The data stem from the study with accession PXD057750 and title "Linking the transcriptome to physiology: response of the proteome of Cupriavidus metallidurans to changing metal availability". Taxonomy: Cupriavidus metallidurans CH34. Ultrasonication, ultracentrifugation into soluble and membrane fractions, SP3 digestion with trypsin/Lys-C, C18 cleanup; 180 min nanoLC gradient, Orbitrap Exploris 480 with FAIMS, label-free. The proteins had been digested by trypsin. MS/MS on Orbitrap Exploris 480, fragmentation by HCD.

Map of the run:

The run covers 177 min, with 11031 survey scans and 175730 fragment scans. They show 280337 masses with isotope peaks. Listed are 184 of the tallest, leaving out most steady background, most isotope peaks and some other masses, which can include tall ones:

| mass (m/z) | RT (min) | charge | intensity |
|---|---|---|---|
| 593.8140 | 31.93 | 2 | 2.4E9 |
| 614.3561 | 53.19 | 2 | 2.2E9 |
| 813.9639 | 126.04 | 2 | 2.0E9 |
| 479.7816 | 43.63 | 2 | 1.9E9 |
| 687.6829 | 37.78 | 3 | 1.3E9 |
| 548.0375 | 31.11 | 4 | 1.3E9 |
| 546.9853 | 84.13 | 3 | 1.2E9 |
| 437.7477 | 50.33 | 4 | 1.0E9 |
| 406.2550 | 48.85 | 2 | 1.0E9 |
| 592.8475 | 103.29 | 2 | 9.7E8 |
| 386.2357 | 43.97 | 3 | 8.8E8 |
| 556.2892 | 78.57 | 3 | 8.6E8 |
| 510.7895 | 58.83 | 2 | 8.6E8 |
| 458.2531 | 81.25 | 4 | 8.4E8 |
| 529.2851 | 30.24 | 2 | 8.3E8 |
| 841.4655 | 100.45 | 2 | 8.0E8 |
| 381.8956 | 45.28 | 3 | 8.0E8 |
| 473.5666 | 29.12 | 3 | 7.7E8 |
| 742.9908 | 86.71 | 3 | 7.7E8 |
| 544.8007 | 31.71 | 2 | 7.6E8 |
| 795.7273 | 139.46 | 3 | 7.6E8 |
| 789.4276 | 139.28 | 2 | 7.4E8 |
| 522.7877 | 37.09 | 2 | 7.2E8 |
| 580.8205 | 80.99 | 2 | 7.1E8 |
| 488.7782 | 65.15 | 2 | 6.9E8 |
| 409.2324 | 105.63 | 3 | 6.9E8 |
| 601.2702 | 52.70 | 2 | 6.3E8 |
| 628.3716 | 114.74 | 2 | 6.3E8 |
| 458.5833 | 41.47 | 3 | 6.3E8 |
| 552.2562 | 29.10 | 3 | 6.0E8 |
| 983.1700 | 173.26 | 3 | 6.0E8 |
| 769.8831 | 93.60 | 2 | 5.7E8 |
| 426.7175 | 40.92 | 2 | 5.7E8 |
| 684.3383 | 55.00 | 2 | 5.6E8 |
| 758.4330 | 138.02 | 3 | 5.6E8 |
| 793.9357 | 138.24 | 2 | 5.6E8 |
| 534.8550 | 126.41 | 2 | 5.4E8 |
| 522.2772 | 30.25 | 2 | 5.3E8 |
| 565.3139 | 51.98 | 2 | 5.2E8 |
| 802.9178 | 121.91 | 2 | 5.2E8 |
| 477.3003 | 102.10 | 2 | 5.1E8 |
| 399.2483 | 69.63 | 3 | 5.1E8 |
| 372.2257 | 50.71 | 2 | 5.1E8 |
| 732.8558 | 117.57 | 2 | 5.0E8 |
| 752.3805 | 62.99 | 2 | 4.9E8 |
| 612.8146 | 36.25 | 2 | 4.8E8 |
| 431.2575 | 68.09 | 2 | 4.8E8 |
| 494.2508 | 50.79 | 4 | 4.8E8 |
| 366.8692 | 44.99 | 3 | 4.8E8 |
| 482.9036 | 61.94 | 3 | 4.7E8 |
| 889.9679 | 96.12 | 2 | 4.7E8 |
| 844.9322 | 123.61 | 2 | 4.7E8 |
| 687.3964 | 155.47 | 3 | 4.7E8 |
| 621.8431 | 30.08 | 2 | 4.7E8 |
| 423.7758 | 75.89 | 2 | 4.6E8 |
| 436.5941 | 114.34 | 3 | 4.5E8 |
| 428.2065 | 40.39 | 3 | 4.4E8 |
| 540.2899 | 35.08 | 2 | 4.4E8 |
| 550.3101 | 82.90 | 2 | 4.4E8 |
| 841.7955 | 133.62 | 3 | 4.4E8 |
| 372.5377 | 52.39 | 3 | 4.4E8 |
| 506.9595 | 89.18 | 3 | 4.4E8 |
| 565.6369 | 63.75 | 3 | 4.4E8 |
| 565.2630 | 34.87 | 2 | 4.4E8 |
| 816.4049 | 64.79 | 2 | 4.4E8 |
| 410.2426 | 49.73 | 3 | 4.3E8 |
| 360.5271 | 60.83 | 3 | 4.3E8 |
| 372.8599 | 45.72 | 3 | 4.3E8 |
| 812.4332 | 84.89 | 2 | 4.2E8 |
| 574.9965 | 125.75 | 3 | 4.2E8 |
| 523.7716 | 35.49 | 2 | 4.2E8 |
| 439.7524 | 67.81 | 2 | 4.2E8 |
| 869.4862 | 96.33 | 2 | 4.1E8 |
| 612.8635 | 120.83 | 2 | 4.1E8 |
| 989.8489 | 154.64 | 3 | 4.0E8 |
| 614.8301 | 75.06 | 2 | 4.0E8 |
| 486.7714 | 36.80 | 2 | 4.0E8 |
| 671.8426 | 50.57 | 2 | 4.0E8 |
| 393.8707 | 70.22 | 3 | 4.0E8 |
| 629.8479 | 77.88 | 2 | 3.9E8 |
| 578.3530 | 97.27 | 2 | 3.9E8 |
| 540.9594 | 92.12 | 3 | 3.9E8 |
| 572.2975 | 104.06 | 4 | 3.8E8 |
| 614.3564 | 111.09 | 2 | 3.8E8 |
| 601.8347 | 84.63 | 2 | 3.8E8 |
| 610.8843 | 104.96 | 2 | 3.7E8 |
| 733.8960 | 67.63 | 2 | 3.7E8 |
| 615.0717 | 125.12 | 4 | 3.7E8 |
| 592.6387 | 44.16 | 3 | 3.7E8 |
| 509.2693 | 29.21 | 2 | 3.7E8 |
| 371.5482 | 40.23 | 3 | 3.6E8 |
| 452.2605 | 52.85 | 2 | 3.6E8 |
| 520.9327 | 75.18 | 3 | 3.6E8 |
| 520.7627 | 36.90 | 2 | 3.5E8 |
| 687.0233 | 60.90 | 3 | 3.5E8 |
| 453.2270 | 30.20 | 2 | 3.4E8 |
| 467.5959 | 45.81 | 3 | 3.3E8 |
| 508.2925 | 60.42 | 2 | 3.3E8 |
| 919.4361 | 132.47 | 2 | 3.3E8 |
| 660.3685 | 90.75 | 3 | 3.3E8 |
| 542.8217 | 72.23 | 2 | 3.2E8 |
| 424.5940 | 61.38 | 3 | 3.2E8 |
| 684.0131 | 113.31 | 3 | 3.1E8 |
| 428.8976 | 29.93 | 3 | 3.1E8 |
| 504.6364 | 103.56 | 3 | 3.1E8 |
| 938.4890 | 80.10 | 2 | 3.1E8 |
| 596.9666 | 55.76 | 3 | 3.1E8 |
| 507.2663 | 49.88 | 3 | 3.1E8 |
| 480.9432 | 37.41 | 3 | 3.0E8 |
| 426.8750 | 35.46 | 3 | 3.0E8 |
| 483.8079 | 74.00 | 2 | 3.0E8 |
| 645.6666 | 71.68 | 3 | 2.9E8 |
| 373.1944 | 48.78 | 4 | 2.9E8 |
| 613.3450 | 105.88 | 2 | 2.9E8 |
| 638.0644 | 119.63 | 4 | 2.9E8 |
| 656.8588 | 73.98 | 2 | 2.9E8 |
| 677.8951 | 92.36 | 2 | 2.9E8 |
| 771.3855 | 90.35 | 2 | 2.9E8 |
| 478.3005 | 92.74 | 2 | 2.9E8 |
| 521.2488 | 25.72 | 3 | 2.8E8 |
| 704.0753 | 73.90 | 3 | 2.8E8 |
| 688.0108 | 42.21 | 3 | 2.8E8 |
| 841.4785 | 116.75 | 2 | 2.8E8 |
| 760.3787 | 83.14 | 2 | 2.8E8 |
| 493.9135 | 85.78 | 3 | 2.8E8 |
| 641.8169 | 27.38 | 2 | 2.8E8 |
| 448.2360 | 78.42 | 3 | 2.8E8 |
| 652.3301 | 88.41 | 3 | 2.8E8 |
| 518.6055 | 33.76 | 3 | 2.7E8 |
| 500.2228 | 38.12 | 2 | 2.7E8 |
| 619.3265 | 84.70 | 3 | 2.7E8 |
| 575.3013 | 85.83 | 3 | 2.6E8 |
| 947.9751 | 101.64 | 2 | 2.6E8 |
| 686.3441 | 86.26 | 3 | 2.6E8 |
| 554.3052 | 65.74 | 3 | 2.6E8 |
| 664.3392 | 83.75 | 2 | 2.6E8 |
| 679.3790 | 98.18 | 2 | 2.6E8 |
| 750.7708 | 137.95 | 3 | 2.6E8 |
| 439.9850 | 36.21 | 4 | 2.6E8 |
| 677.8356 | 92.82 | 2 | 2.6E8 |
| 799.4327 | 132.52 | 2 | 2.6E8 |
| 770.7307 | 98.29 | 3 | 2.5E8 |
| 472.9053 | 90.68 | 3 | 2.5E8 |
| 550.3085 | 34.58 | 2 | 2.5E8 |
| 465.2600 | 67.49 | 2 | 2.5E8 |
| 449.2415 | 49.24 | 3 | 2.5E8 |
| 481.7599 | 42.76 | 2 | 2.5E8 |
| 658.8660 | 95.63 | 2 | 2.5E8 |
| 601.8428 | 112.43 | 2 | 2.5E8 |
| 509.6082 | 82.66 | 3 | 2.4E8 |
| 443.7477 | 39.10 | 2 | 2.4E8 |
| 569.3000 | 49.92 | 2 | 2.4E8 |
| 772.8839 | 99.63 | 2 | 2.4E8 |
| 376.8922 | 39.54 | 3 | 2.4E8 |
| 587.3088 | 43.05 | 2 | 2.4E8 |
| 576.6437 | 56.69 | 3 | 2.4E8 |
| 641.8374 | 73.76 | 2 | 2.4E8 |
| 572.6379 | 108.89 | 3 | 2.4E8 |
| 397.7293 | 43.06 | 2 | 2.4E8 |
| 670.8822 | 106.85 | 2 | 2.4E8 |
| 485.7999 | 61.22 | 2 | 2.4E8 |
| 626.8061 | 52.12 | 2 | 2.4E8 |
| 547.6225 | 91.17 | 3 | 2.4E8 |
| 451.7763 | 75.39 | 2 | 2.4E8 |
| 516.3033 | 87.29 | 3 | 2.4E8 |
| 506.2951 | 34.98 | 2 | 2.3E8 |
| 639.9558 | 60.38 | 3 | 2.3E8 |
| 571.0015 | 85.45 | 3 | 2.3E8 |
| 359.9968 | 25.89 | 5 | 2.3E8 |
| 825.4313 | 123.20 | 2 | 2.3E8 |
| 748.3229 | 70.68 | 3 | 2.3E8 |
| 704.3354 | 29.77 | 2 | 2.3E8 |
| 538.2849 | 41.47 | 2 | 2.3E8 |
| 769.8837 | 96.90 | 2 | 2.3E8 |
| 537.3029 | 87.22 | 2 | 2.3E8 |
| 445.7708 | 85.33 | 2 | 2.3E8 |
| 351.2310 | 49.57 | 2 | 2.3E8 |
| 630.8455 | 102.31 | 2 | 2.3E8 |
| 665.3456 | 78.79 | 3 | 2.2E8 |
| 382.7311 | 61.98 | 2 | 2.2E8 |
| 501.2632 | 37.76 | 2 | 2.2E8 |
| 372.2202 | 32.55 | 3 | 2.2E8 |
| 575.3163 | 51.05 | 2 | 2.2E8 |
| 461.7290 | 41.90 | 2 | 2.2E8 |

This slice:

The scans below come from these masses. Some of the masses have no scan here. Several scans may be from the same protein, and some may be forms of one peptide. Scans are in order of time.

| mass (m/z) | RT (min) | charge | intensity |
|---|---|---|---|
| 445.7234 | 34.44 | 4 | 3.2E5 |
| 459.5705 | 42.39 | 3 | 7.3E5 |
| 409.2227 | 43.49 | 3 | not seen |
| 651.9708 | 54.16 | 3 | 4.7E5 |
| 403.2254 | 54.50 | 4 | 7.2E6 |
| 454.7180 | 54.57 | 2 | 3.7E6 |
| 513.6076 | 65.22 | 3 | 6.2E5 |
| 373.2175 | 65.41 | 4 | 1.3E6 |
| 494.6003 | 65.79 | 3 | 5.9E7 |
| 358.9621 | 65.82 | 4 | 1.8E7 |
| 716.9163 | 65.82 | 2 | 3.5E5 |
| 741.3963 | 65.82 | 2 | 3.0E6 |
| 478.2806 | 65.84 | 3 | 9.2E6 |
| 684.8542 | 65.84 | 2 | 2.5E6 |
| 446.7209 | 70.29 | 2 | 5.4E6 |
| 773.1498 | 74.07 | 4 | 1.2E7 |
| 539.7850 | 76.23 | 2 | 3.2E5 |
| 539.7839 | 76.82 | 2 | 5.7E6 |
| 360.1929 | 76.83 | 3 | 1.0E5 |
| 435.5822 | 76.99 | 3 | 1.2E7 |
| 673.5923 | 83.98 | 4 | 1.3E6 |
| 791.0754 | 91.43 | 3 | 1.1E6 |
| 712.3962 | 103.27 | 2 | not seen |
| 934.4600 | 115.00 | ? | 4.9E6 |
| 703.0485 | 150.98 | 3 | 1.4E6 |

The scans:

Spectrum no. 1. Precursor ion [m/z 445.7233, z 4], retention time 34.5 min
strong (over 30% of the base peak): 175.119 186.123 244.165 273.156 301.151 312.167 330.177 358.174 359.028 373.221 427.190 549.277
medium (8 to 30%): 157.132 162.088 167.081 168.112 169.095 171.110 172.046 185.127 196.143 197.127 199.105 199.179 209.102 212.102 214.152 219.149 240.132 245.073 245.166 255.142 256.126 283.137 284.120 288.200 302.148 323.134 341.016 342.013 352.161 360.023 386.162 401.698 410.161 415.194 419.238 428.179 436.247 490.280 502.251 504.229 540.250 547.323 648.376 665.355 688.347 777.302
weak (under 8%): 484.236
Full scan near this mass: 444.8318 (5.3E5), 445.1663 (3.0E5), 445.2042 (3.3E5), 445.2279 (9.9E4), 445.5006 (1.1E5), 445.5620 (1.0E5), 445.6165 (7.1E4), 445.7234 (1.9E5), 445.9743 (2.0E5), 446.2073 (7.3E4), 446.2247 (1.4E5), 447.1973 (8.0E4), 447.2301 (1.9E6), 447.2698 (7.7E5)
Rank 1: VAASHHAQYNPNAMLR - 0.90
Source protein: Acetyl-CoA acetyltransferase (Rmet_3805, Q1LGQ1)
Fragment matches: y1 = 175.119; y2 = 288.200; y4 = 490.280; b2 = 171.110; b8++ = 401.698; b10++ = 540.250; y3 = 419.238; b6++ = 302.148; a3 = 214.152

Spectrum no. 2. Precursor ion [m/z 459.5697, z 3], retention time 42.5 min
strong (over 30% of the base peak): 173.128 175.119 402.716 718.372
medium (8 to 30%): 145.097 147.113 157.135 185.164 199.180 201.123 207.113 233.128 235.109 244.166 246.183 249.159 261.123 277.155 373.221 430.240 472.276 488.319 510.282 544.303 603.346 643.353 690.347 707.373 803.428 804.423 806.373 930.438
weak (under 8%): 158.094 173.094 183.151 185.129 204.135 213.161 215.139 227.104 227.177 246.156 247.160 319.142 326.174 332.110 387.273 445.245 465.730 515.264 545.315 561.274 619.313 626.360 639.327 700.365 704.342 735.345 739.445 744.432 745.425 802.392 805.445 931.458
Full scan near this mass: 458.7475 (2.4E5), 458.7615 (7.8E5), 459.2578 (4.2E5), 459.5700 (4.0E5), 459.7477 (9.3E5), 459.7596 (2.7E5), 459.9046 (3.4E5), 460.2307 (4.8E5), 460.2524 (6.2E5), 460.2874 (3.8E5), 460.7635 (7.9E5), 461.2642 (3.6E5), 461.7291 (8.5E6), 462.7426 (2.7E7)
Rank 1: AYIVGAYEHPTR - 0.99
Source protein: Acetyl-CoA acetyltransferase (Rmet_3805, Q1LGQ1)
Fragment matches: y1 = 175.119; a2 = 207.113; y8 = 930.438; y3 = 373.221; y4 = 510.282; b2 = 235.109; y1-NH3 = 158.094; y8++ = 465.730; y6 = 802.392; y5 = 639.327; y9++ = 515.264

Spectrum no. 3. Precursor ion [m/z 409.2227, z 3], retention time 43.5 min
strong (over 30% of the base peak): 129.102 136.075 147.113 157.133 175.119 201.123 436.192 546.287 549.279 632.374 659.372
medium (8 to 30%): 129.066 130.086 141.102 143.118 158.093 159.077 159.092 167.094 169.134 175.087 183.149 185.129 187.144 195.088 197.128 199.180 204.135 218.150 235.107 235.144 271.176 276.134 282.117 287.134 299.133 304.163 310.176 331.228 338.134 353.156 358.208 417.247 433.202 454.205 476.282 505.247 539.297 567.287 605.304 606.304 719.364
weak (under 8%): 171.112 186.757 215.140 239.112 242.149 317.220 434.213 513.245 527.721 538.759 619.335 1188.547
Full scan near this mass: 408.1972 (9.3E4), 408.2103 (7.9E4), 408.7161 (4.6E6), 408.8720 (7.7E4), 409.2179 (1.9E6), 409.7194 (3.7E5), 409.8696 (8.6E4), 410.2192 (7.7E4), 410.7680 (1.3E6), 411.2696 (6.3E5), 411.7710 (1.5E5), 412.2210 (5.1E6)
Rank 1: HGSATLILERE - 0.99
Source protein: Acetyl-CoA acetyltransferase (Rmet_3805, Q1LGQ1)
Fragment matches: y4 = 546.287; b5-H2O = 436.192; y5 = 659.372; b6-H2O = 549.279; y3 = 433.202; b5 = 454.205; b2 = 195.088; b6 = 567.287; y2 = 304.163; y2-NH3 = 287.134; b3 = 282.117; b4 = 353.156; a2 = 167.094; a6 = 539.297

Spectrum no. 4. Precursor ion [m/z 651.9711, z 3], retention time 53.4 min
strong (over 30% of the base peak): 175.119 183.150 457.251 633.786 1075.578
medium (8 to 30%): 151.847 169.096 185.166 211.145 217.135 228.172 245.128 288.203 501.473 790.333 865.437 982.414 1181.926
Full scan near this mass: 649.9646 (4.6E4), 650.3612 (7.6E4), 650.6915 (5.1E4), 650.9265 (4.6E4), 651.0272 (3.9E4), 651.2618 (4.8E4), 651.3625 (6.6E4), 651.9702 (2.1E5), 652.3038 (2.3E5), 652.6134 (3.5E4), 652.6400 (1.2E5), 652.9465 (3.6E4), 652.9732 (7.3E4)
Rank 1: LPFNTDGGGLC[+57.0215]NNHPANR - 0.90
Source protein: Acetyl-CoA acetyltransferase (Rmet_3805, Q1LGQ1)
Fragment matches: y4 = 457.251; y1 = 175.119; a2 = 183.150; y12++ = 633.786; b2 = 211.145; int PF-CO = 217.135; y8 = 982.414; y15-NH3++ = 790.333; int PF = 245.128; int PA = 169.096

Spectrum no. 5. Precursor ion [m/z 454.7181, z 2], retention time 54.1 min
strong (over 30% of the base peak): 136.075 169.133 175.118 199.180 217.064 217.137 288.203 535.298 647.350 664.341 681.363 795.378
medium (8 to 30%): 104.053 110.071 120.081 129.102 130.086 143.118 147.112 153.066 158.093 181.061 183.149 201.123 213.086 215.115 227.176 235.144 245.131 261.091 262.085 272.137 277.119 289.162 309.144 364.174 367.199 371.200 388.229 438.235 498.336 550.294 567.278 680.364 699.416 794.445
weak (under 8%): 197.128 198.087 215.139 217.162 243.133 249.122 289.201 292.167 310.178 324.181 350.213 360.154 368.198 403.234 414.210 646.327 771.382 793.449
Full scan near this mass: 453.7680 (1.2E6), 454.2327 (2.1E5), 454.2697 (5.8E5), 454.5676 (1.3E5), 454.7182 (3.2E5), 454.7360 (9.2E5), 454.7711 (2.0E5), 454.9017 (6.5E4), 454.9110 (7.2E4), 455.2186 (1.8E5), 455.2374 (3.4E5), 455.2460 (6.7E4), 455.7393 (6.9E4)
Rank 1: M[+15.9949]NPFDIR - 0.99
Source protein: 2-C-methyl-D-erythritol 2,4-cyclodiphosphate synthase (ispF, Q1LLZ4)
Fragment matches: y2 = 288.203; y5 = 647.350; y1 = 175.118; F immonium = 120.081; M immonium = 104.053; b2 = 262.085; y4 = 550.294; y1-NH3 = 158.093; y3 = 403.234; y5++ = 324.181; b2-CH4SO = 198.087
Probable second peptide in the scan: ILLEAGYK (2+), giving y1 = 147.112; b2 = 227.176; y2 = 310.178; y3 = 367.199; y4 = 438.235; y5 = 567.278; y6 = 680.364; y7 = 793.449

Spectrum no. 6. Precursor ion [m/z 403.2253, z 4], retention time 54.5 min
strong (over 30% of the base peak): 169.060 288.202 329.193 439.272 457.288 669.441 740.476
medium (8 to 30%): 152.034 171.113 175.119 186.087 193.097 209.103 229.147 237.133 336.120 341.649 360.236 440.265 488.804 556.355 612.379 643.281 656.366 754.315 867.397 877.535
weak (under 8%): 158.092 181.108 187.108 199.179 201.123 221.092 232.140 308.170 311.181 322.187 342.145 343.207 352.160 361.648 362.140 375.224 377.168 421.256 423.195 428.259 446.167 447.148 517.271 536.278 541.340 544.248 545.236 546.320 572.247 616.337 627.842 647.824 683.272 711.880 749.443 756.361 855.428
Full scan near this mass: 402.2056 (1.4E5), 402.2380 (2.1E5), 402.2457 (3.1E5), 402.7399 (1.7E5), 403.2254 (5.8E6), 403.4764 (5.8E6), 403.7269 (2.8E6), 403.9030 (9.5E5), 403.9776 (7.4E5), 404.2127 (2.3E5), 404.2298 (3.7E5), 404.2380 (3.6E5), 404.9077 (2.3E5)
Rank 1: IGQGYDVHALVPGRK - 0.99
Source protein: 2-C-methyl-D-erythritol 2,4-cyclodiphosphate synthase (ispF, Q1LLZ4)
Fragment matches: y4 = 457.288; y7 = 740.476; y8++ = 439.272; y6 = 669.441; y4++ = 229.147; int GQ = 186.087; y5 = 556.355; int GYD = 336.120; y8 = 877.535; int GY-CO = 193.097; y4-NH3 = 440.265; int HA = 209.103; y12++ = 656.366; b2 = 171.113; y3 = 360.236; int VH = 237.133; y9++ = 488.804; int VHA = 308.170; int VHAL = 421.256; int DVH = 352.160; int GQ-CO = 158.092; y10++ = 546.320; int GY = 221.092; int HAL = 322.187; int DVHA = 423.195; y13-NH3++ = 711.880; y3-NH3 = 343.207; int PGR = 311.181; int HA-CO = 181.108

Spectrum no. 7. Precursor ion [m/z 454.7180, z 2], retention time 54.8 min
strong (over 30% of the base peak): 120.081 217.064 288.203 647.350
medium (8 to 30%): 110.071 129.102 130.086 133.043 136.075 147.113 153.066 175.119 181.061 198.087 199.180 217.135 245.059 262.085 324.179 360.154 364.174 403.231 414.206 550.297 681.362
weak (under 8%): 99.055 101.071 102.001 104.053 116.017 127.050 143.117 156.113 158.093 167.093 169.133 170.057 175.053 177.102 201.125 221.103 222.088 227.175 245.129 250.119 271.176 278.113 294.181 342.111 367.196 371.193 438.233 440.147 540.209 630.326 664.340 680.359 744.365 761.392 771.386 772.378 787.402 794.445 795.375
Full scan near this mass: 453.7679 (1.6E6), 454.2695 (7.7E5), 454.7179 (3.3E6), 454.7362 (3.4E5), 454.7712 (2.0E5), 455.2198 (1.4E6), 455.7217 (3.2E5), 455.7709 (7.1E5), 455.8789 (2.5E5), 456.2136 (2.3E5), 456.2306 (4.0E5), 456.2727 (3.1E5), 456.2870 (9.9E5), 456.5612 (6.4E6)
Same precursor as scan 5. The peaks in common include that scan's b2, y1, y2, y3, y4, y5 and y5++.
Rank 1: M[+15.9949]NPFDIR - 0.99
Source protein: 2-C-methyl-D-erythritol 2,4-cyclodiphosphate synthase (ispF, Q1LLZ4)
Fragment matches: y2 = 288.203; y5 = 647.350; F immonium = 120.081; y1 = 175.119; b2 = 262.085; y4 = 550.297; int PFD = 360.154; b2-CH4SO = 198.087; int PF-CO = 217.135; y5++ = 324.179; y3 = 403.231; b2-NH3 = 245.059; y6 = 761.392; y2-NH3 = 271.176; y1-NH3 = 158.093; y5-NH3 = 630.326; int PF = 245.129; b3-NH3 = 342.111; M immonium = 104.053; y6-NH3 = 744.365

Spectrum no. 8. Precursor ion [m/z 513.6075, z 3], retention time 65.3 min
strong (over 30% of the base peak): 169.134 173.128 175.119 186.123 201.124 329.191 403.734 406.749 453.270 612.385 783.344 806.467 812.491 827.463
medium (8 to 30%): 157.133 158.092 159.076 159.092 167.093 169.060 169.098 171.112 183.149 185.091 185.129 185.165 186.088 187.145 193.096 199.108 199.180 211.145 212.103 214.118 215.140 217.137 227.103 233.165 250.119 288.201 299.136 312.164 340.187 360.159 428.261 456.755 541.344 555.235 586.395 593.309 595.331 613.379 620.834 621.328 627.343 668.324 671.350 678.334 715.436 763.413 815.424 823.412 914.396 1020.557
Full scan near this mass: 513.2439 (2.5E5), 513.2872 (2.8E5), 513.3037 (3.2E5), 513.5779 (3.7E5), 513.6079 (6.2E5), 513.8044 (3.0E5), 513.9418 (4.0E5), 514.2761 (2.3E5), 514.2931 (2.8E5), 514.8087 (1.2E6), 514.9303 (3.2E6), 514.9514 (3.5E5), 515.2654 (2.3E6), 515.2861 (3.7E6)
Compared with scan 6, the neutral mass is about 71.07 Da lighter. Shared peaks include that scan's b2. Shifted by that mass, divided by the ion's charge: scan 6's y8 to 806.467 (y7 here), y8++ to 403.734 (y7++ here), y9++ to 453.270 (y8++ here), y12++ to 620.834 (y11++ here).
Rank 1: IGQGYDVH[+57.0215]ALVPGR - 0.90
Source protein: 2-C-methyl-D-erythritol 2,4-cyclodiphosphate synthase (ispF, Q1LLZ4)
Fragment matches: y1 = 175.119; y3 = 329.191; y6 = 612.385; y7++ = 403.734; y8++ = 453.270; y7 = 806.467; y4 = 428.261; b2 = 171.112; y5 = 541.344; y3-NH3 = 312.164; y11++ = 620.834; y9 = 1020.557; y1-NH3 = 158.092

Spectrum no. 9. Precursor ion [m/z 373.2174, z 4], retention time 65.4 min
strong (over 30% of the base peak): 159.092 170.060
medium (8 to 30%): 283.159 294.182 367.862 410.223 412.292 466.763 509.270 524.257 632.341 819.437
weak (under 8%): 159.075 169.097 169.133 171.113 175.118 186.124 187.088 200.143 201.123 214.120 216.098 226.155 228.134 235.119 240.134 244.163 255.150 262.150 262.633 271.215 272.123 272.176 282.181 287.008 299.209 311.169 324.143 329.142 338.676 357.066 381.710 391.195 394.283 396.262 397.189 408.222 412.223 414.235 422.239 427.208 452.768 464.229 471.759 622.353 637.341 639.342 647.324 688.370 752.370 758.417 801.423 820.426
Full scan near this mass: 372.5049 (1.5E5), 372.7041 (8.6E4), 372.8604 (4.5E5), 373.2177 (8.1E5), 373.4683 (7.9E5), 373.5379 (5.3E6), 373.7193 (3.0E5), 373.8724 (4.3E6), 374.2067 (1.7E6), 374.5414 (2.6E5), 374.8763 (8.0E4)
Rank 1: K[+57.0215]LILGGVDIPHDR - 0.25; or [+57.0215]-KLILGGVDIPHDR - 0.15
Positional isomers that this scan does not fully resolve.
Source protein: 2-C-methyl-D-erythritol 2,4-cyclodiphosphate synthase (ispF, Q1LLZ4), if the peptide is right
Fragment matches (first sequence): y4 = 524.257; b3 = 412.292; y1 = 175.118; b3-H2O = 394.283; y6 = 752.370; y4++ = 262.633; y5 = 637.341; b2-NH3 = 282.181; y3 = 427.208; b2 = 299.209; a2 = 271.215

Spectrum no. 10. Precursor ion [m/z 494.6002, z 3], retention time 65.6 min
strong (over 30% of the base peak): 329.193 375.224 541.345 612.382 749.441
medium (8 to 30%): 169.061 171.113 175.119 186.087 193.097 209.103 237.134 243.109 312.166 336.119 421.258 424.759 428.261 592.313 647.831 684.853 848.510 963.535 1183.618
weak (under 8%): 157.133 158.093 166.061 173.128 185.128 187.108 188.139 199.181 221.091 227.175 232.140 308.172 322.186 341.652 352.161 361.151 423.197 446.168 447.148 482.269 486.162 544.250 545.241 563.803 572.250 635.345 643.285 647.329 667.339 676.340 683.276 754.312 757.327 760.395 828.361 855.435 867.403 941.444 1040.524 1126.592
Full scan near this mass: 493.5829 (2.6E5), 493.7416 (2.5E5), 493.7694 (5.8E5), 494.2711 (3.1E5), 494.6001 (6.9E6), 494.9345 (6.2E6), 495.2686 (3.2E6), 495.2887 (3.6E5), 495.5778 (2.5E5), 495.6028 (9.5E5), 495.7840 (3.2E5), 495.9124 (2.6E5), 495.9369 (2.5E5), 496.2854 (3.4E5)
Against scan 8, the neutral mass is about 57.02 Da lighter. Recurring here: scan 8's b2, y1, y3, y4, y5 and y6. Shifted by that mass, divided by the ion's charge: that scan's y7 to 749.441, y7++ to 375.224, y8++ to 424.759, y9 to 963.535, y11++ to 592.313.
Rank 1: IGQGYDVHALVPGR - 0.99
Source protein: 2-C-methyl-D-erythritol 2,4-cyclodiphosphate synthase (ispF, Q1LLZ4)
Fragment matches: y3 = 329.193; y6 = 612.382; y7 = 749.441; y5 = 541.345; y7++ = 375.224; y4 = 428.261; y1 = 175.119; int GQ = 186.087; y9 = 963.535; y3-NH3 = 312.166; b2 = 171.113; int GYD = 336.119; y8 = 848.510; y11 = 1183.618; y13++ = 684.853; y11++ = 592.313; int VH = 237.134; int GQG = 243.109; y8++ = 424.759; int HA = 209.103; int VHAL = 421.258; int GY-CO = 193.097; y12-NH3++ = 647.831; int AL = 185.128; int AL-CO = 157.133; b9 = 941.444; y9++ = 482.269; int GY = 221.091; y2 = 232.140; int HAL = 322.186; y10++ = 563.803; y1-NH3 = 158.093; y13-NH3++ = 676.340; int DVH = 352.161; int DVHA = 423.197; y10 = 1126.592; int VHA = 308.172

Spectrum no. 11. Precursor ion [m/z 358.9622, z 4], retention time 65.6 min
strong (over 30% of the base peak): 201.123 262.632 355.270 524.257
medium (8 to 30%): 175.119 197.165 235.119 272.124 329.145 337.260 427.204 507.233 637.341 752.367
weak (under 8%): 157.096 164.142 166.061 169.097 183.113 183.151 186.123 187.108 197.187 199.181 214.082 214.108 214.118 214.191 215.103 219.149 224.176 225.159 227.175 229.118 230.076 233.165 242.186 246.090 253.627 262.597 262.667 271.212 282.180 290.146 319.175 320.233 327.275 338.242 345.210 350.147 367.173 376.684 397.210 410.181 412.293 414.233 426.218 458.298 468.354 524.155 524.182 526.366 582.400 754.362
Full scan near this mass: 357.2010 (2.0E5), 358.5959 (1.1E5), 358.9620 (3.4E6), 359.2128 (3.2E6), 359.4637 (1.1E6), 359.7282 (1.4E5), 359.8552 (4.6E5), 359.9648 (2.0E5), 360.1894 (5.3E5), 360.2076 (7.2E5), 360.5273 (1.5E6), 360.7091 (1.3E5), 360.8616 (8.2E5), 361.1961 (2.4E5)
Rank 1: KLILGGVDIPHDR - 0.99
Source protein: 2-C-methyl-D-erythritol 2,4-cyclodiphosphate synthase (ispF, Q1LLZ4)
Fragment matches: y4 = 524.257; b3 = 355.270; y4++ = 262.632; int DI-CO = 201.123; y1 = 175.119; int GGVD = 329.145; y6 = 752.367; b3-H2O = 337.260; y5 = 637.341; int GVD = 272.124; y3 = 427.204; y4-NH3 = 507.233; int PH = 235.119; a3 = 327.275; int VD = 215.103; int GV = 157.096; b2 = 242.186; b3-NH3 = 338.242; y2 = 290.146; int GGV = 214.118; b2-H2O = 224.176; y6++ = 376.684; b4 = 468.354; y3++ = 214.108; b6 = 582.400; y3-NH3 = 410.181; int DI = 229.118; a2 = 214.191; b2-NH3 = 225.159; int PHD = 350.147; int LI = 227.175; y5++ = 319.175; int VD-CO = 187.108; int LI-CO = 199.181; y4-H2O++ = 253.627; y7++ = 426.218

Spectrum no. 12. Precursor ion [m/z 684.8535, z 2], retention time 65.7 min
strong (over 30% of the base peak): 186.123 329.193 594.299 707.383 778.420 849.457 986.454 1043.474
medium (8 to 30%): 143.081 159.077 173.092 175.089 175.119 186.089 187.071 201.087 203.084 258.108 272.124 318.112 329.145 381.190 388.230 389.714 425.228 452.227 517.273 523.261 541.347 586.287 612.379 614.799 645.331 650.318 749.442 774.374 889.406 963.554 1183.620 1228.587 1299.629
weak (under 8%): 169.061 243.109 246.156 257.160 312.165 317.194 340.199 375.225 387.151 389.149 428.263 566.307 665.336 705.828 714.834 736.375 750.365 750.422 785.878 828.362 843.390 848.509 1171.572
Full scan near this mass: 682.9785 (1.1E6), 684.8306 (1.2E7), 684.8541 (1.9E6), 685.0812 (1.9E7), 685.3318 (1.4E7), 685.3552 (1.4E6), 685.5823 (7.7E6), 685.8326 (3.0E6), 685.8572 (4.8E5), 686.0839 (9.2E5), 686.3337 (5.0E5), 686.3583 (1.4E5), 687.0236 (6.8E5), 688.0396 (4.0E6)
Against scan 10, the neutral mass is about 113.09 Da lighter. Shared peaks include scan 10's y3, y4, y5, y6, y7, y7++, y8 and y11. Shifted by that mass: scan 10's b9 to 828.362 (b8 here).
Rank 1: GQGYDVHALVPGR - 0.99
Source protein: 2-C-methyl-D-erythritol 2,4-cyclodiphosphate synthase (ispF, Q1LLZ4)
Fragment matches: y3 = 329.193; y7 = 749.442; y6 = 612.379; y1 = 175.119; y5 = 541.347; b2 = 186.089; y11 = 1183.620; y4 = 428.263; b2-NH3 = 169.061; y7++ = 375.225; y3-NH3 = 312.165; b4-NH3 = 389.149; b3 = 243.109; y8 = 848.509; b8 = 828.362

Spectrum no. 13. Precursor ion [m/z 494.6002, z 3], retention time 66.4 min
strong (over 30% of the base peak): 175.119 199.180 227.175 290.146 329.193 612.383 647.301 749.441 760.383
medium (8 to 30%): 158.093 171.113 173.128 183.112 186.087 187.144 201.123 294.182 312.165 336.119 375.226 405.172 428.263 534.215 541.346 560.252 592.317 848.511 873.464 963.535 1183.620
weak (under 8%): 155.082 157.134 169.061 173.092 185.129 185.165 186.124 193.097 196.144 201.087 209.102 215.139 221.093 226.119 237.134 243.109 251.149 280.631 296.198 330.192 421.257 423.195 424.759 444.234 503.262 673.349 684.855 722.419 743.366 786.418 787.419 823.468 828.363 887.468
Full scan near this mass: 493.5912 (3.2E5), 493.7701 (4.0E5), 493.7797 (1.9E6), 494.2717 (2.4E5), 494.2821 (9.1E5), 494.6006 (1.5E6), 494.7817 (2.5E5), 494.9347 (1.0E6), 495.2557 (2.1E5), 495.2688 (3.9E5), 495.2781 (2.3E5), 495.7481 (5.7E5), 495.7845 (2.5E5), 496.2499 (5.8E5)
The same precursor as scan 10. Shared peaks include that scan's y7, y7++, y8, y8++, y9, y11, y11++ and y13++.
Rank 1: IGQGYDVHALVPGR - 0.99
Source protein: 2-C-methyl-D-erythritol 2,4-cyclodiphosphate synthase (ispF, Q1LLZ4)
Fragment matches: y1 = 175.119; y3 = 329.193; y6 = 612.383; y7 = 749.441; y5 = 541.346; y7++ = 375.226; y4 = 428.263; b2 = 171.113; y3-NH3 = 312.165; y1-NH3 = 158.093; y8 = 848.511; y11++ = 592.317; y9 = 963.535; y11 = 1183.620; int GYD = 336.119; y8++ = 424.759; y13++ = 684.855; int VHAL = 421.257; int GQG = 243.109; int DVHA = 423.195
Probable second peptide in the scan: ILLIEDDR (2+), giving b2 = 227.175; y2 = 290.146; y3 = 405.172; y4 = 534.215; y5 = 647.301; y6 = 760.383; y7 = 873.464

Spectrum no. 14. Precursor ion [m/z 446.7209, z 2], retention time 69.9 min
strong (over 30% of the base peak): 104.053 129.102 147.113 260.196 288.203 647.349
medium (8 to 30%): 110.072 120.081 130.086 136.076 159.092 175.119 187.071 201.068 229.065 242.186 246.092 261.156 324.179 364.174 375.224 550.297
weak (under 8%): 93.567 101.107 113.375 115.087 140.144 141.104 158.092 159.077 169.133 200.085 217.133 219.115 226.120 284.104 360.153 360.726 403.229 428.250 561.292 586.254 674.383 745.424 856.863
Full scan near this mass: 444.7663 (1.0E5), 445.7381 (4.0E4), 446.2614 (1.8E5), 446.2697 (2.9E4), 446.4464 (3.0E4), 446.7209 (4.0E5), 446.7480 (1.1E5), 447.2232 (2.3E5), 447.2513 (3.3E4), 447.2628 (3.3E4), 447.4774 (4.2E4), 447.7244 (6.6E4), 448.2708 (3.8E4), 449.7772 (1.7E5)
Compared with scan 7, the neutral mass is about 15.99 Da lighter. Recurring here: scan 7's y1, y2, y3, y4, y5 and y5++. Shifted by that mass: that scan's b2 to 246.092.
Rank 1: MNPFDIR - 0.99
Source protein: 2-C-methyl-D-erythritol 2,4-cyclodiphosphate synthase (ispF, Q1LLZ4)
Fragment matches: y2 = 288.203; M immonium = 104.053; y5 = 647.349; F immonium = 120.081; y1 = 175.119; y5++ = 324.179; y4 = 550.297; b2-NH3 = 229.065; b2 = 246.092; int PFD = 360.153; y3 = 403.229; y1-NH3 = 158.092

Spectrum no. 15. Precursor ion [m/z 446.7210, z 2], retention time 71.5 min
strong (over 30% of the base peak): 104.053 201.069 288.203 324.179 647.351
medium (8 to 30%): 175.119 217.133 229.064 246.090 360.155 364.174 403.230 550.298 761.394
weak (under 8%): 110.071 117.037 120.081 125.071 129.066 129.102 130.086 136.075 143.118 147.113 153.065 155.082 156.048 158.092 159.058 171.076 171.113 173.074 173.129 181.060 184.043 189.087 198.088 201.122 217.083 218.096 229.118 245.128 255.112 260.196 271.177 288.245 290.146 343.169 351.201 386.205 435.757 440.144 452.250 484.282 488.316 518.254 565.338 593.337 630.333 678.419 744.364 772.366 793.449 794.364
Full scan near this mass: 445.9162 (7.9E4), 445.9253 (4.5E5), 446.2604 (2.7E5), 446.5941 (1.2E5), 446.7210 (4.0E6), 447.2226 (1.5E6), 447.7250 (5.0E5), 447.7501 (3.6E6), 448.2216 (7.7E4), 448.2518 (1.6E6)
Same precursor as scan 14, but 2 min later. The peaks in common include that scan's b2, y1, y2, y3, y4, y5 and y5++.
Rank 1: MNPFDIR - 0.99
Source protein: 2-C-methyl-D-erythritol 2,4-cyclodiphosphate synthase (ispF, Q1LLZ4)
Fragment matches: y2 = 288.203; y5 = 647.351; M immonium = 104.053; y5++ = 324.179; y1 = 175.119; y4 = 550.298; b2-NH3 = 229.064; b2 = 246.090; y3 = 403.230; int PF-CO = 217.133; int PFD = 360.155; y6 = 761.394; F immonium = 120.081; a2 = 218.096; int PF = 245.128; int DI-CO = 201.122; y2-NH3 = 271.177; y1-NH3 = 158.092; int DI = 229.118; y6-NH3 = 744.364; y3-NH3 = 386.205

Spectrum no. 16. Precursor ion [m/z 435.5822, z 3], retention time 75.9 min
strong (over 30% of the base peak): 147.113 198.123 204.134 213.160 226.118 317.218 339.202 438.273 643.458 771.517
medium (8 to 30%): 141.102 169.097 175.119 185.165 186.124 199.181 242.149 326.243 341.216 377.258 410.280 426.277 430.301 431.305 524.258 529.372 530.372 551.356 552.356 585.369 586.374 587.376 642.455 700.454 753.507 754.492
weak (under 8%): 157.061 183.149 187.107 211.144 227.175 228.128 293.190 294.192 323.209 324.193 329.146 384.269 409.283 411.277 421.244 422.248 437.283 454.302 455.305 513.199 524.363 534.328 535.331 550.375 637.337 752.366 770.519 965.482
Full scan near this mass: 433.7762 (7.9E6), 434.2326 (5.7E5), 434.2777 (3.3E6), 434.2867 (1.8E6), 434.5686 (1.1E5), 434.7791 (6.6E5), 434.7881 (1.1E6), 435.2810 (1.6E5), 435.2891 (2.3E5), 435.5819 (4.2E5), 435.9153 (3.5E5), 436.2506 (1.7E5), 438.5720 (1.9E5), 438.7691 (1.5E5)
Compared with scan 11, this peptide measures about 128.09 Da lighter. Shared peaks include scan 11's y1, y4, y5 and y6. Shifted by that mass: that scan's b3 to 227.175 (b2 here), b6 to 454.302 (b5 here).
Rank 1: LILGGVDIPHDR - 0.90
Source protein: 2-C-methyl-D-erythritol 2,4-cyclodiphosphate synthase (ispF, Q1LLZ4)
Fragment matches: a2 = 199.181; y4 = 524.258; y1 = 175.119; b2 = 227.175; b5 = 454.302; y6 = 752.366; y9 = 965.482; y5 = 637.337

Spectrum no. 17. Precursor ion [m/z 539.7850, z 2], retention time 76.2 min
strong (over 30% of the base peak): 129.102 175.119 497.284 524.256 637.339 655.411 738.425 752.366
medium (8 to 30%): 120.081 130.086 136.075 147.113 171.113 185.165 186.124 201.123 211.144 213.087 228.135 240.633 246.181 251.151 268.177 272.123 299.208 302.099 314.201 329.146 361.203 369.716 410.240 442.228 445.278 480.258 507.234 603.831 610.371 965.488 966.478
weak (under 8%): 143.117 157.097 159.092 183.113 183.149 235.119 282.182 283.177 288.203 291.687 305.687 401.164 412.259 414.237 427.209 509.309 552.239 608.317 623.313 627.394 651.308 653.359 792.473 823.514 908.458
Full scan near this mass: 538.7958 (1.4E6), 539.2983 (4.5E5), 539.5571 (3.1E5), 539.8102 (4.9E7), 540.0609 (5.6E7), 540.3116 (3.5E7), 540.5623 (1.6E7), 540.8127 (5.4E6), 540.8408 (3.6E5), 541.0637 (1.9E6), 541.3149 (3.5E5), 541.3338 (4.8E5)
Relative to scan 16, this peptide measures about 226.17 Da lighter. Shared peaks include that scan's y1, y4, y5, y6 and y9. Moved by the same mass: scan 16's b5 to 228.135 (b3 here).
Rank 1: LGGVDIPHDR - 0.99
Source protein: 2-C-methyl-D-erythritol 2,4-cyclodiphosphate synthase (ispF, Q1LLZ4)
Fragment matches: y4 = 524.256; y5 = 637.339; y1 = 175.119; y6 = 752.366; b3 = 228.135; b2 = 171.113; y9 = 965.488; int GGVD = 329.146; b5 = 442.228; y4-NH3 = 507.234; int GVD = 272.123; a2 = 143.117; y8 = 908.458; a5 = 414.237; y3 = 427.209

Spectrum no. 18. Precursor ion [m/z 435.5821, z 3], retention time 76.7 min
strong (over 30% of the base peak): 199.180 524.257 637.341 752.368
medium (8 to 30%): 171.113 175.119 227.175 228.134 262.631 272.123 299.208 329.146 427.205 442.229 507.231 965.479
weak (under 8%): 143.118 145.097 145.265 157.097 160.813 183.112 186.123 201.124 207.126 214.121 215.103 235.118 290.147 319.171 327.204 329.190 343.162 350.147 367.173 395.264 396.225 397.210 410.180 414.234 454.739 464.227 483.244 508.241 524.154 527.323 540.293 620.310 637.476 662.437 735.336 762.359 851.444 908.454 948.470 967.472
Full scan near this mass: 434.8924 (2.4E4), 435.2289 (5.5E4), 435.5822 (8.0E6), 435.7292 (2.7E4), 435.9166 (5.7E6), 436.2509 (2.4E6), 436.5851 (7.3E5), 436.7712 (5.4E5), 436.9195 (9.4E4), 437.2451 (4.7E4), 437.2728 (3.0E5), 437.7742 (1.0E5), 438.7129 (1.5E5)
The same precursor as scan 16. Shared peaks include scan 16's b2, y1, y4, y5, y6 and y9.
Rank 1: LILGGVDIPHDR - 0.99
Source protein: 2-C-methyl-D-erythritol 2,4-cyclodiphosphate synthase (ispF, Q1LLZ4)
Fragment matches: y4 = 524.257; a2 = 199.180; y6 = 752.368; y5 = 637.341; y9 = 965.479; b2 = 227.175; y1 = 175.119; int GGVD = 329.146; int LGG = 228.134; int LG = 171.113; int GVD = 272.123; y4++ = 262.631; y3 = 427.205; y4-NH3 = 507.231; int PH = 235.118; y2 = 290.147; y8 = 908.454; y9++ = 483.244; int GV = 157.097; int LG-CO = 143.118; int VD = 215.103; int PHD = 350.147; y6-NH3 = 735.336; y7 = 851.444; y3-NH3 = 410.180; int PH-CO = 207.126; y5-NH3 = 620.310; int LGGV = 327.204; y5++ = 319.171

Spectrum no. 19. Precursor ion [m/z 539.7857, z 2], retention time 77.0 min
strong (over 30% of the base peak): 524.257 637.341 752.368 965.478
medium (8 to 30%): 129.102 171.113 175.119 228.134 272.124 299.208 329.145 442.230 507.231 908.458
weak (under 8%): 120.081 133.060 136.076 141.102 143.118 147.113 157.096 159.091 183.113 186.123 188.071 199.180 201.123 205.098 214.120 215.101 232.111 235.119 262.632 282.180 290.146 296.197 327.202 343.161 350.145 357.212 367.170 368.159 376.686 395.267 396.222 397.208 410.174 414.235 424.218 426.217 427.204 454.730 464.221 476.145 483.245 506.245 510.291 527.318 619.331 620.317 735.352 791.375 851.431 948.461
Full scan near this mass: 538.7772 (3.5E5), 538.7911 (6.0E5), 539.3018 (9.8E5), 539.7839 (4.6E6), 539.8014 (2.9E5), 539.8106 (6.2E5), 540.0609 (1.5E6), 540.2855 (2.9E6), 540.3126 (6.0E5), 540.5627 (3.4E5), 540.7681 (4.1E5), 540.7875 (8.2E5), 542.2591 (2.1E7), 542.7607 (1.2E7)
Same precursor as scan 17. The peaks in common include that scan's b5, y1, y3, y4, y5, y6, y8 and y9.
Rank 1: LGGVDIPHDR - 0.99
Source protein: 2-C-methyl-D-erythritol 2,4-cyclodiphosphate synthase (ispF, Q1LLZ4)
Fragment matches: y4 = 524.257; y6 = 752.368; y5 = 637.341; y9 = 965.478; b3 = 228.134; y1 = 175.119; int GV-CO = 129.102; b2 = 171.113; a4 = 299.208; int GGVD = 329.145; y8 = 908.458; b5 = 442.230; int GVD = 272.124; y4-NH3 = 507.231; y3 = 427.204; a5 = 414.235; a2 = 143.118; int PH = 235.119; y2 = 290.146; int GGV = 214.120; int GV = 157.096; y7 = 851.431; int PHD = 350.145; b4 = 327.202; int VD = 215.101; y3-NH3 = 410.174; y9++ = 483.245; b5-H2O = 424.218; y5-H2O = 619.331; y4-H2O = 506.245; y9-NH3 = 948.461; y6++ = 376.686; y5-NH3 = 620.317; y8++ = 454.730; y7++ = 426.217

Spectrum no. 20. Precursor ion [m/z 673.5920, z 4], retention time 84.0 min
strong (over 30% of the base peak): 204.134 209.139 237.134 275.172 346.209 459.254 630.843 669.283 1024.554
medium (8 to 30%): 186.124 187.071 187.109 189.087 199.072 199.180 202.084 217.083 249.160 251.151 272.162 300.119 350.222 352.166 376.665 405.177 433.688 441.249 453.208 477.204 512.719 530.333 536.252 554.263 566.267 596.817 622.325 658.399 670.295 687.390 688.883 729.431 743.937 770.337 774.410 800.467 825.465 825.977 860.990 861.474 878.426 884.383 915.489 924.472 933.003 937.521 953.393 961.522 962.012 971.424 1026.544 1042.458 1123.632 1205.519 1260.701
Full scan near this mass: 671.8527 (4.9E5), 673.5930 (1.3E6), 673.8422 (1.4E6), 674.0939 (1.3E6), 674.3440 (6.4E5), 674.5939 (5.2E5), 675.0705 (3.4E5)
Rank 1: HVDTTDTGGSAYLIHVSHAAQAIAAGK - 0.99
Source protein: a variant or close relative of Acetyl-CoA acetyltransferase (Rmet_3805, Q1LGQ1)
Fragment matches: b2 = 237.134; b6 = 669.283; a2 = 209.139; y13++ = 630.843; y4 = 346.209; y2 = 204.134; y11 = 1024.554; y3 = 275.172; b10-H2O = 953.393; y14++ = 687.390; y16++ = 825.465; y15++ = 743.937; b11 = 1042.458; y13 = 1260.701; y12 = 1123.632; y8 = 729.431; b10-H2O++ = 477.204; b7-H2O++ = 376.665; y17++ = 860.990; y2-H2O = 186.124; y9 = 800.467; b9 = 884.383; y20++ = 961.522; b8-H2O++ = 405.177; b3 = 352.166; b5 = 554.263; int DT-H2O = 199.072; y10 = 937.521; b10 = 971.424; b5-H2O = 536.252; b4 = 453.208; y7 = 658.399; b12 = 1205.519; y2-NH3 = 187.109; int DT = 217.083; y13-NH3++ = 622.325; int GGS = 202.084; b11-H2O++ = 512.719; int IH = 251.151; b9-H2O++ = 433.688; int IHV = 350.222; y6 = 530.333; int DT-CO = 189.087; b7 = 770.337; y19++ = 933.003

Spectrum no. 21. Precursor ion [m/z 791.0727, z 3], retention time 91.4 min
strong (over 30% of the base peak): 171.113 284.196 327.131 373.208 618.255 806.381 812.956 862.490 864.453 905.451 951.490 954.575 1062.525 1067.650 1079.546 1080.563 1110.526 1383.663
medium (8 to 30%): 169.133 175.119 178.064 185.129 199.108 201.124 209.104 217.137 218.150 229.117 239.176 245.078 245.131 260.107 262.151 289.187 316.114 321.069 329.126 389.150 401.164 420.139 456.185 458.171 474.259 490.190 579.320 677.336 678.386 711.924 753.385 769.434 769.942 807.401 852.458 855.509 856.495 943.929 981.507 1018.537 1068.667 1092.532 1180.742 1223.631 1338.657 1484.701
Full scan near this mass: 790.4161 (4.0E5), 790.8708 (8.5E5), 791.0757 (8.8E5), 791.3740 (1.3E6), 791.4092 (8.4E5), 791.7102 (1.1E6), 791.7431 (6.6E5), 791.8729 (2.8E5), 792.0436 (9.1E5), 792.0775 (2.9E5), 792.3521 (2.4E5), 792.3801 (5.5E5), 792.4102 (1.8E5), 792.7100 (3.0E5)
Rank 1: LDC[+57.0215]C[+57.0215]VVSDGGGALIVARPEIAAK - 0.99
Source protein: Acetyl-CoA acetyltransferase (Rmet_3805, Q1LGQ1)
Fragment matches: y17++ = 812.956; y18++ = 862.490; y9 = 954.575; y10 = 1067.650; y8 = 855.509; y11 = 1180.742; y15++ = 711.924; int C[+57.0215]C[+57.0215]V = 420.139; y2 = 218.150; b3 = 389.150; y16++ isotope = 769.942; b2 = 229.117; y16++ = 769.434; y3 = 289.187; a2 = 201.124
Probable second peptide in the scan: VALMASSEGGMDIEEVAAHTPEK (3+), giving b2 = 171.113; b3 = 284.196; y3 = 373.208; y4 = 474.259; y7 = 753.385; y8 = 852.458; y9 = 981.507; y11 = 1223.631; y12 = 1338.657

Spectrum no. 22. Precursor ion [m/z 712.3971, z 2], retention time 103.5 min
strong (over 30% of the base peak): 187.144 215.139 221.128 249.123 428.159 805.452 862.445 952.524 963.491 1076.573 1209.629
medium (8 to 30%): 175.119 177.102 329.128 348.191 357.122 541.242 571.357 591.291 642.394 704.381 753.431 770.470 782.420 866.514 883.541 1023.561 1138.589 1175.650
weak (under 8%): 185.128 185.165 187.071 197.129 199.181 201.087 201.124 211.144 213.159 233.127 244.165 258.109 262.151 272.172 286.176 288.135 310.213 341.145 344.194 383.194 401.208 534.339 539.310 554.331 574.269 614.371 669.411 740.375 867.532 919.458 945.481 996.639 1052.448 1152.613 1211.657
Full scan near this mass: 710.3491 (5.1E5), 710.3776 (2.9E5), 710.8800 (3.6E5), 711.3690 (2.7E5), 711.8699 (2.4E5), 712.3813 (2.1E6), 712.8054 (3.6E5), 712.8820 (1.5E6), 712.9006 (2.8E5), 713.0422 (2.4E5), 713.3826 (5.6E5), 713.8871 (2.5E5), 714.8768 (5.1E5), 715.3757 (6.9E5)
Rank 1: C[+57.0215]N[-17.0265]VALITLAGRPR - 0.75
Source protein: Acetyl-CoA acetyltransferase (Rmet_3805, Q1LGQ1), if the peptide is right
Fragment matches: b4 = 428.159; b3 = 357.122; y1 = 175.119; y7 = 770.470; y7-NH3 = 753.431; y8-NH3 = 866.514; y8 = 883.541; b5 = 541.242; a3 = 329.128; y2 = 272.172; y9 = 996.639; y10++ = 534.339; b11 = 1152.613; y6 = 669.411; y5-NH3 = 539.310

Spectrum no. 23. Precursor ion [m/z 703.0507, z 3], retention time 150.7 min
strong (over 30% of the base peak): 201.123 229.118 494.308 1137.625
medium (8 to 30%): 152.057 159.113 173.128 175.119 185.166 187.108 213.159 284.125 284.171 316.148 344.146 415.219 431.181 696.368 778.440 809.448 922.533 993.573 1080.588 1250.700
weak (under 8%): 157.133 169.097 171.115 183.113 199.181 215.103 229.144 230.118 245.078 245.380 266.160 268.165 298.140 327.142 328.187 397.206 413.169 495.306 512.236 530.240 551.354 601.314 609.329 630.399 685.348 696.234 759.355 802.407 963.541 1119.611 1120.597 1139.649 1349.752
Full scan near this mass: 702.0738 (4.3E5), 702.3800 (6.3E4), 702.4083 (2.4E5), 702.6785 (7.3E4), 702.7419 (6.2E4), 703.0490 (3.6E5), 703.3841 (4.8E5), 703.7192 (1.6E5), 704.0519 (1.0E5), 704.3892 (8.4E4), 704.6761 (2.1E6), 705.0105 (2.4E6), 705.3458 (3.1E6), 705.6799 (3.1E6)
Rank 1: DLVSVEDVLGSALISDPLHK - 0.99
Source protein: a variant or close relative of Acetyl-CoA acetyltransferase (Rmet_3805, Q1LGQ1)
Fragment matches: a2 = 201.123; b2 = 229.118; y11 = 1137.625; y4 = 494.308; y12 = 1250.700; y7 = 809.448; y6 = 696.368; int VS = 187.108; int VED = 344.146; int VS-CO = 159.113; y9 = 993.573; int LV-CO = 185.166; y2 = 284.171; y8 = 922.533; int LV = 213.159; y10 = 1080.588; int SVE = 316.148; b4 = 415.219; b3 = 328.187; int ED = 245.078; b2 isotope = 230.118; b4-H2O = 397.206; y11-H2O = 1119.611; int SVE-H2O = 298.140; y2-H2O = 266.160; y5 = 609.329; y11-NH3 = 1120.597; int VS-H2O = 169.097; int DV = 215.103

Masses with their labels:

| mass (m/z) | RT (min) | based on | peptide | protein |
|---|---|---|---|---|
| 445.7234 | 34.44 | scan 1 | VAASHHAQYNPNAMLR | Acetyl-CoA acetyltransferase (Q1LGQ1) |
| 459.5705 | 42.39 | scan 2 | AYIVGAYEHPTR | Acetyl-CoA acetyltransferase (Q1LGQ1) |
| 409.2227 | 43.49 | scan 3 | HGSATLILERE | Acetyl-CoA acetyltransferase (Q1LGQ1) |
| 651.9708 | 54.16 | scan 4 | LPFNTDGGGLC[+57.0215]NNHPANR | Acetyl-CoA acetyltransferase (Q1LGQ1) |
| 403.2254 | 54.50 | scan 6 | IGQGYDVHALVPGRK | ispF |
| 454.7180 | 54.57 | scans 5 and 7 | M[+15.9949]NPFDIR | ispF |
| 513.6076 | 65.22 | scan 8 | IGQGYDVH[+57.0215]ALVPGR | ispF |
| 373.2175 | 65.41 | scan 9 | K[+57.0215]LILGGVDIPHDR (only a guess) | ispF, if the peptide is right |
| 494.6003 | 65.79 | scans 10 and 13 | IGQGYDVHALVPGR | ispF |
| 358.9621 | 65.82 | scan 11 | KLILGGVDIPHDR | ispF |
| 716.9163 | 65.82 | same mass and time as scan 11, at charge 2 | KLILGGVDIPHDR | ispF |
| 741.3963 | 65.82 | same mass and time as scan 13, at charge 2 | IGQGYDVHALVPGR | ispF |
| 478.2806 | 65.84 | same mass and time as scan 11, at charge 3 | KLILGGVDIPHDR | ispF |
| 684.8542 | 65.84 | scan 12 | GQGYDVHALVPGR | ispF |
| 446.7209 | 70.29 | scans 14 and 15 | MNPFDIR | ispF |
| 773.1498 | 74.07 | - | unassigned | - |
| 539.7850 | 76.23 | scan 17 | LGGVDIPHDR | ispF |
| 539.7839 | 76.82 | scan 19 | LGGVDIPHDR | ispF |
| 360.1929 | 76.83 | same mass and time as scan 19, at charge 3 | LGGVDIPHDR | ispF |
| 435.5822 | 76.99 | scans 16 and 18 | LILGGVDIPHDR | ispF |
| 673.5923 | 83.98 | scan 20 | HVDTTDTGGSAYLIHVSHAAQAIAAGK | a variant or close relative of Acetyl-CoA acetyltransferase (Q1LGQ1) |
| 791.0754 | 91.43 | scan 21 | LDC[+57.0215]C[+57.0215]VVSDGGGALIVARPEIAAK | Acetyl-CoA acetyltransferase (Q1LGQ1) |
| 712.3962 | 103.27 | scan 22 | C[+57.0215]N[-17.0265]VALITLAGRPR (uncertain) | Acetyl-CoA acetyltransferase (Q1LGQ1), if the peptide is right |
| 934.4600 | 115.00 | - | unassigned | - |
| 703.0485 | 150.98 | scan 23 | DLVSVEDVLGSALISDPLHK | a variant or close relative of Acetyl-CoA acetyltransferase (Q1LGQ1) |

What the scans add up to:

- Scans 1, 2, 3, 4, 20, 21 and 23: 7 peptides of Acetyl-CoA acetyltransferase (Rmet_3805, Q1LGQ1) or of its close relatives. Scan 22 may belong here too.
- Scans 5, 6, 7, 8, 10, 11, 12, 13, 14, 15, 16, 17, 18 and 19: 7 peptides of 2-C-methyl-D-erythritol 2,4-cyclodiphosphate synthase (ispF, Q1LLZ4). These scans cover residues 1-34 of its 168 residues. Scan 9 may belong here too.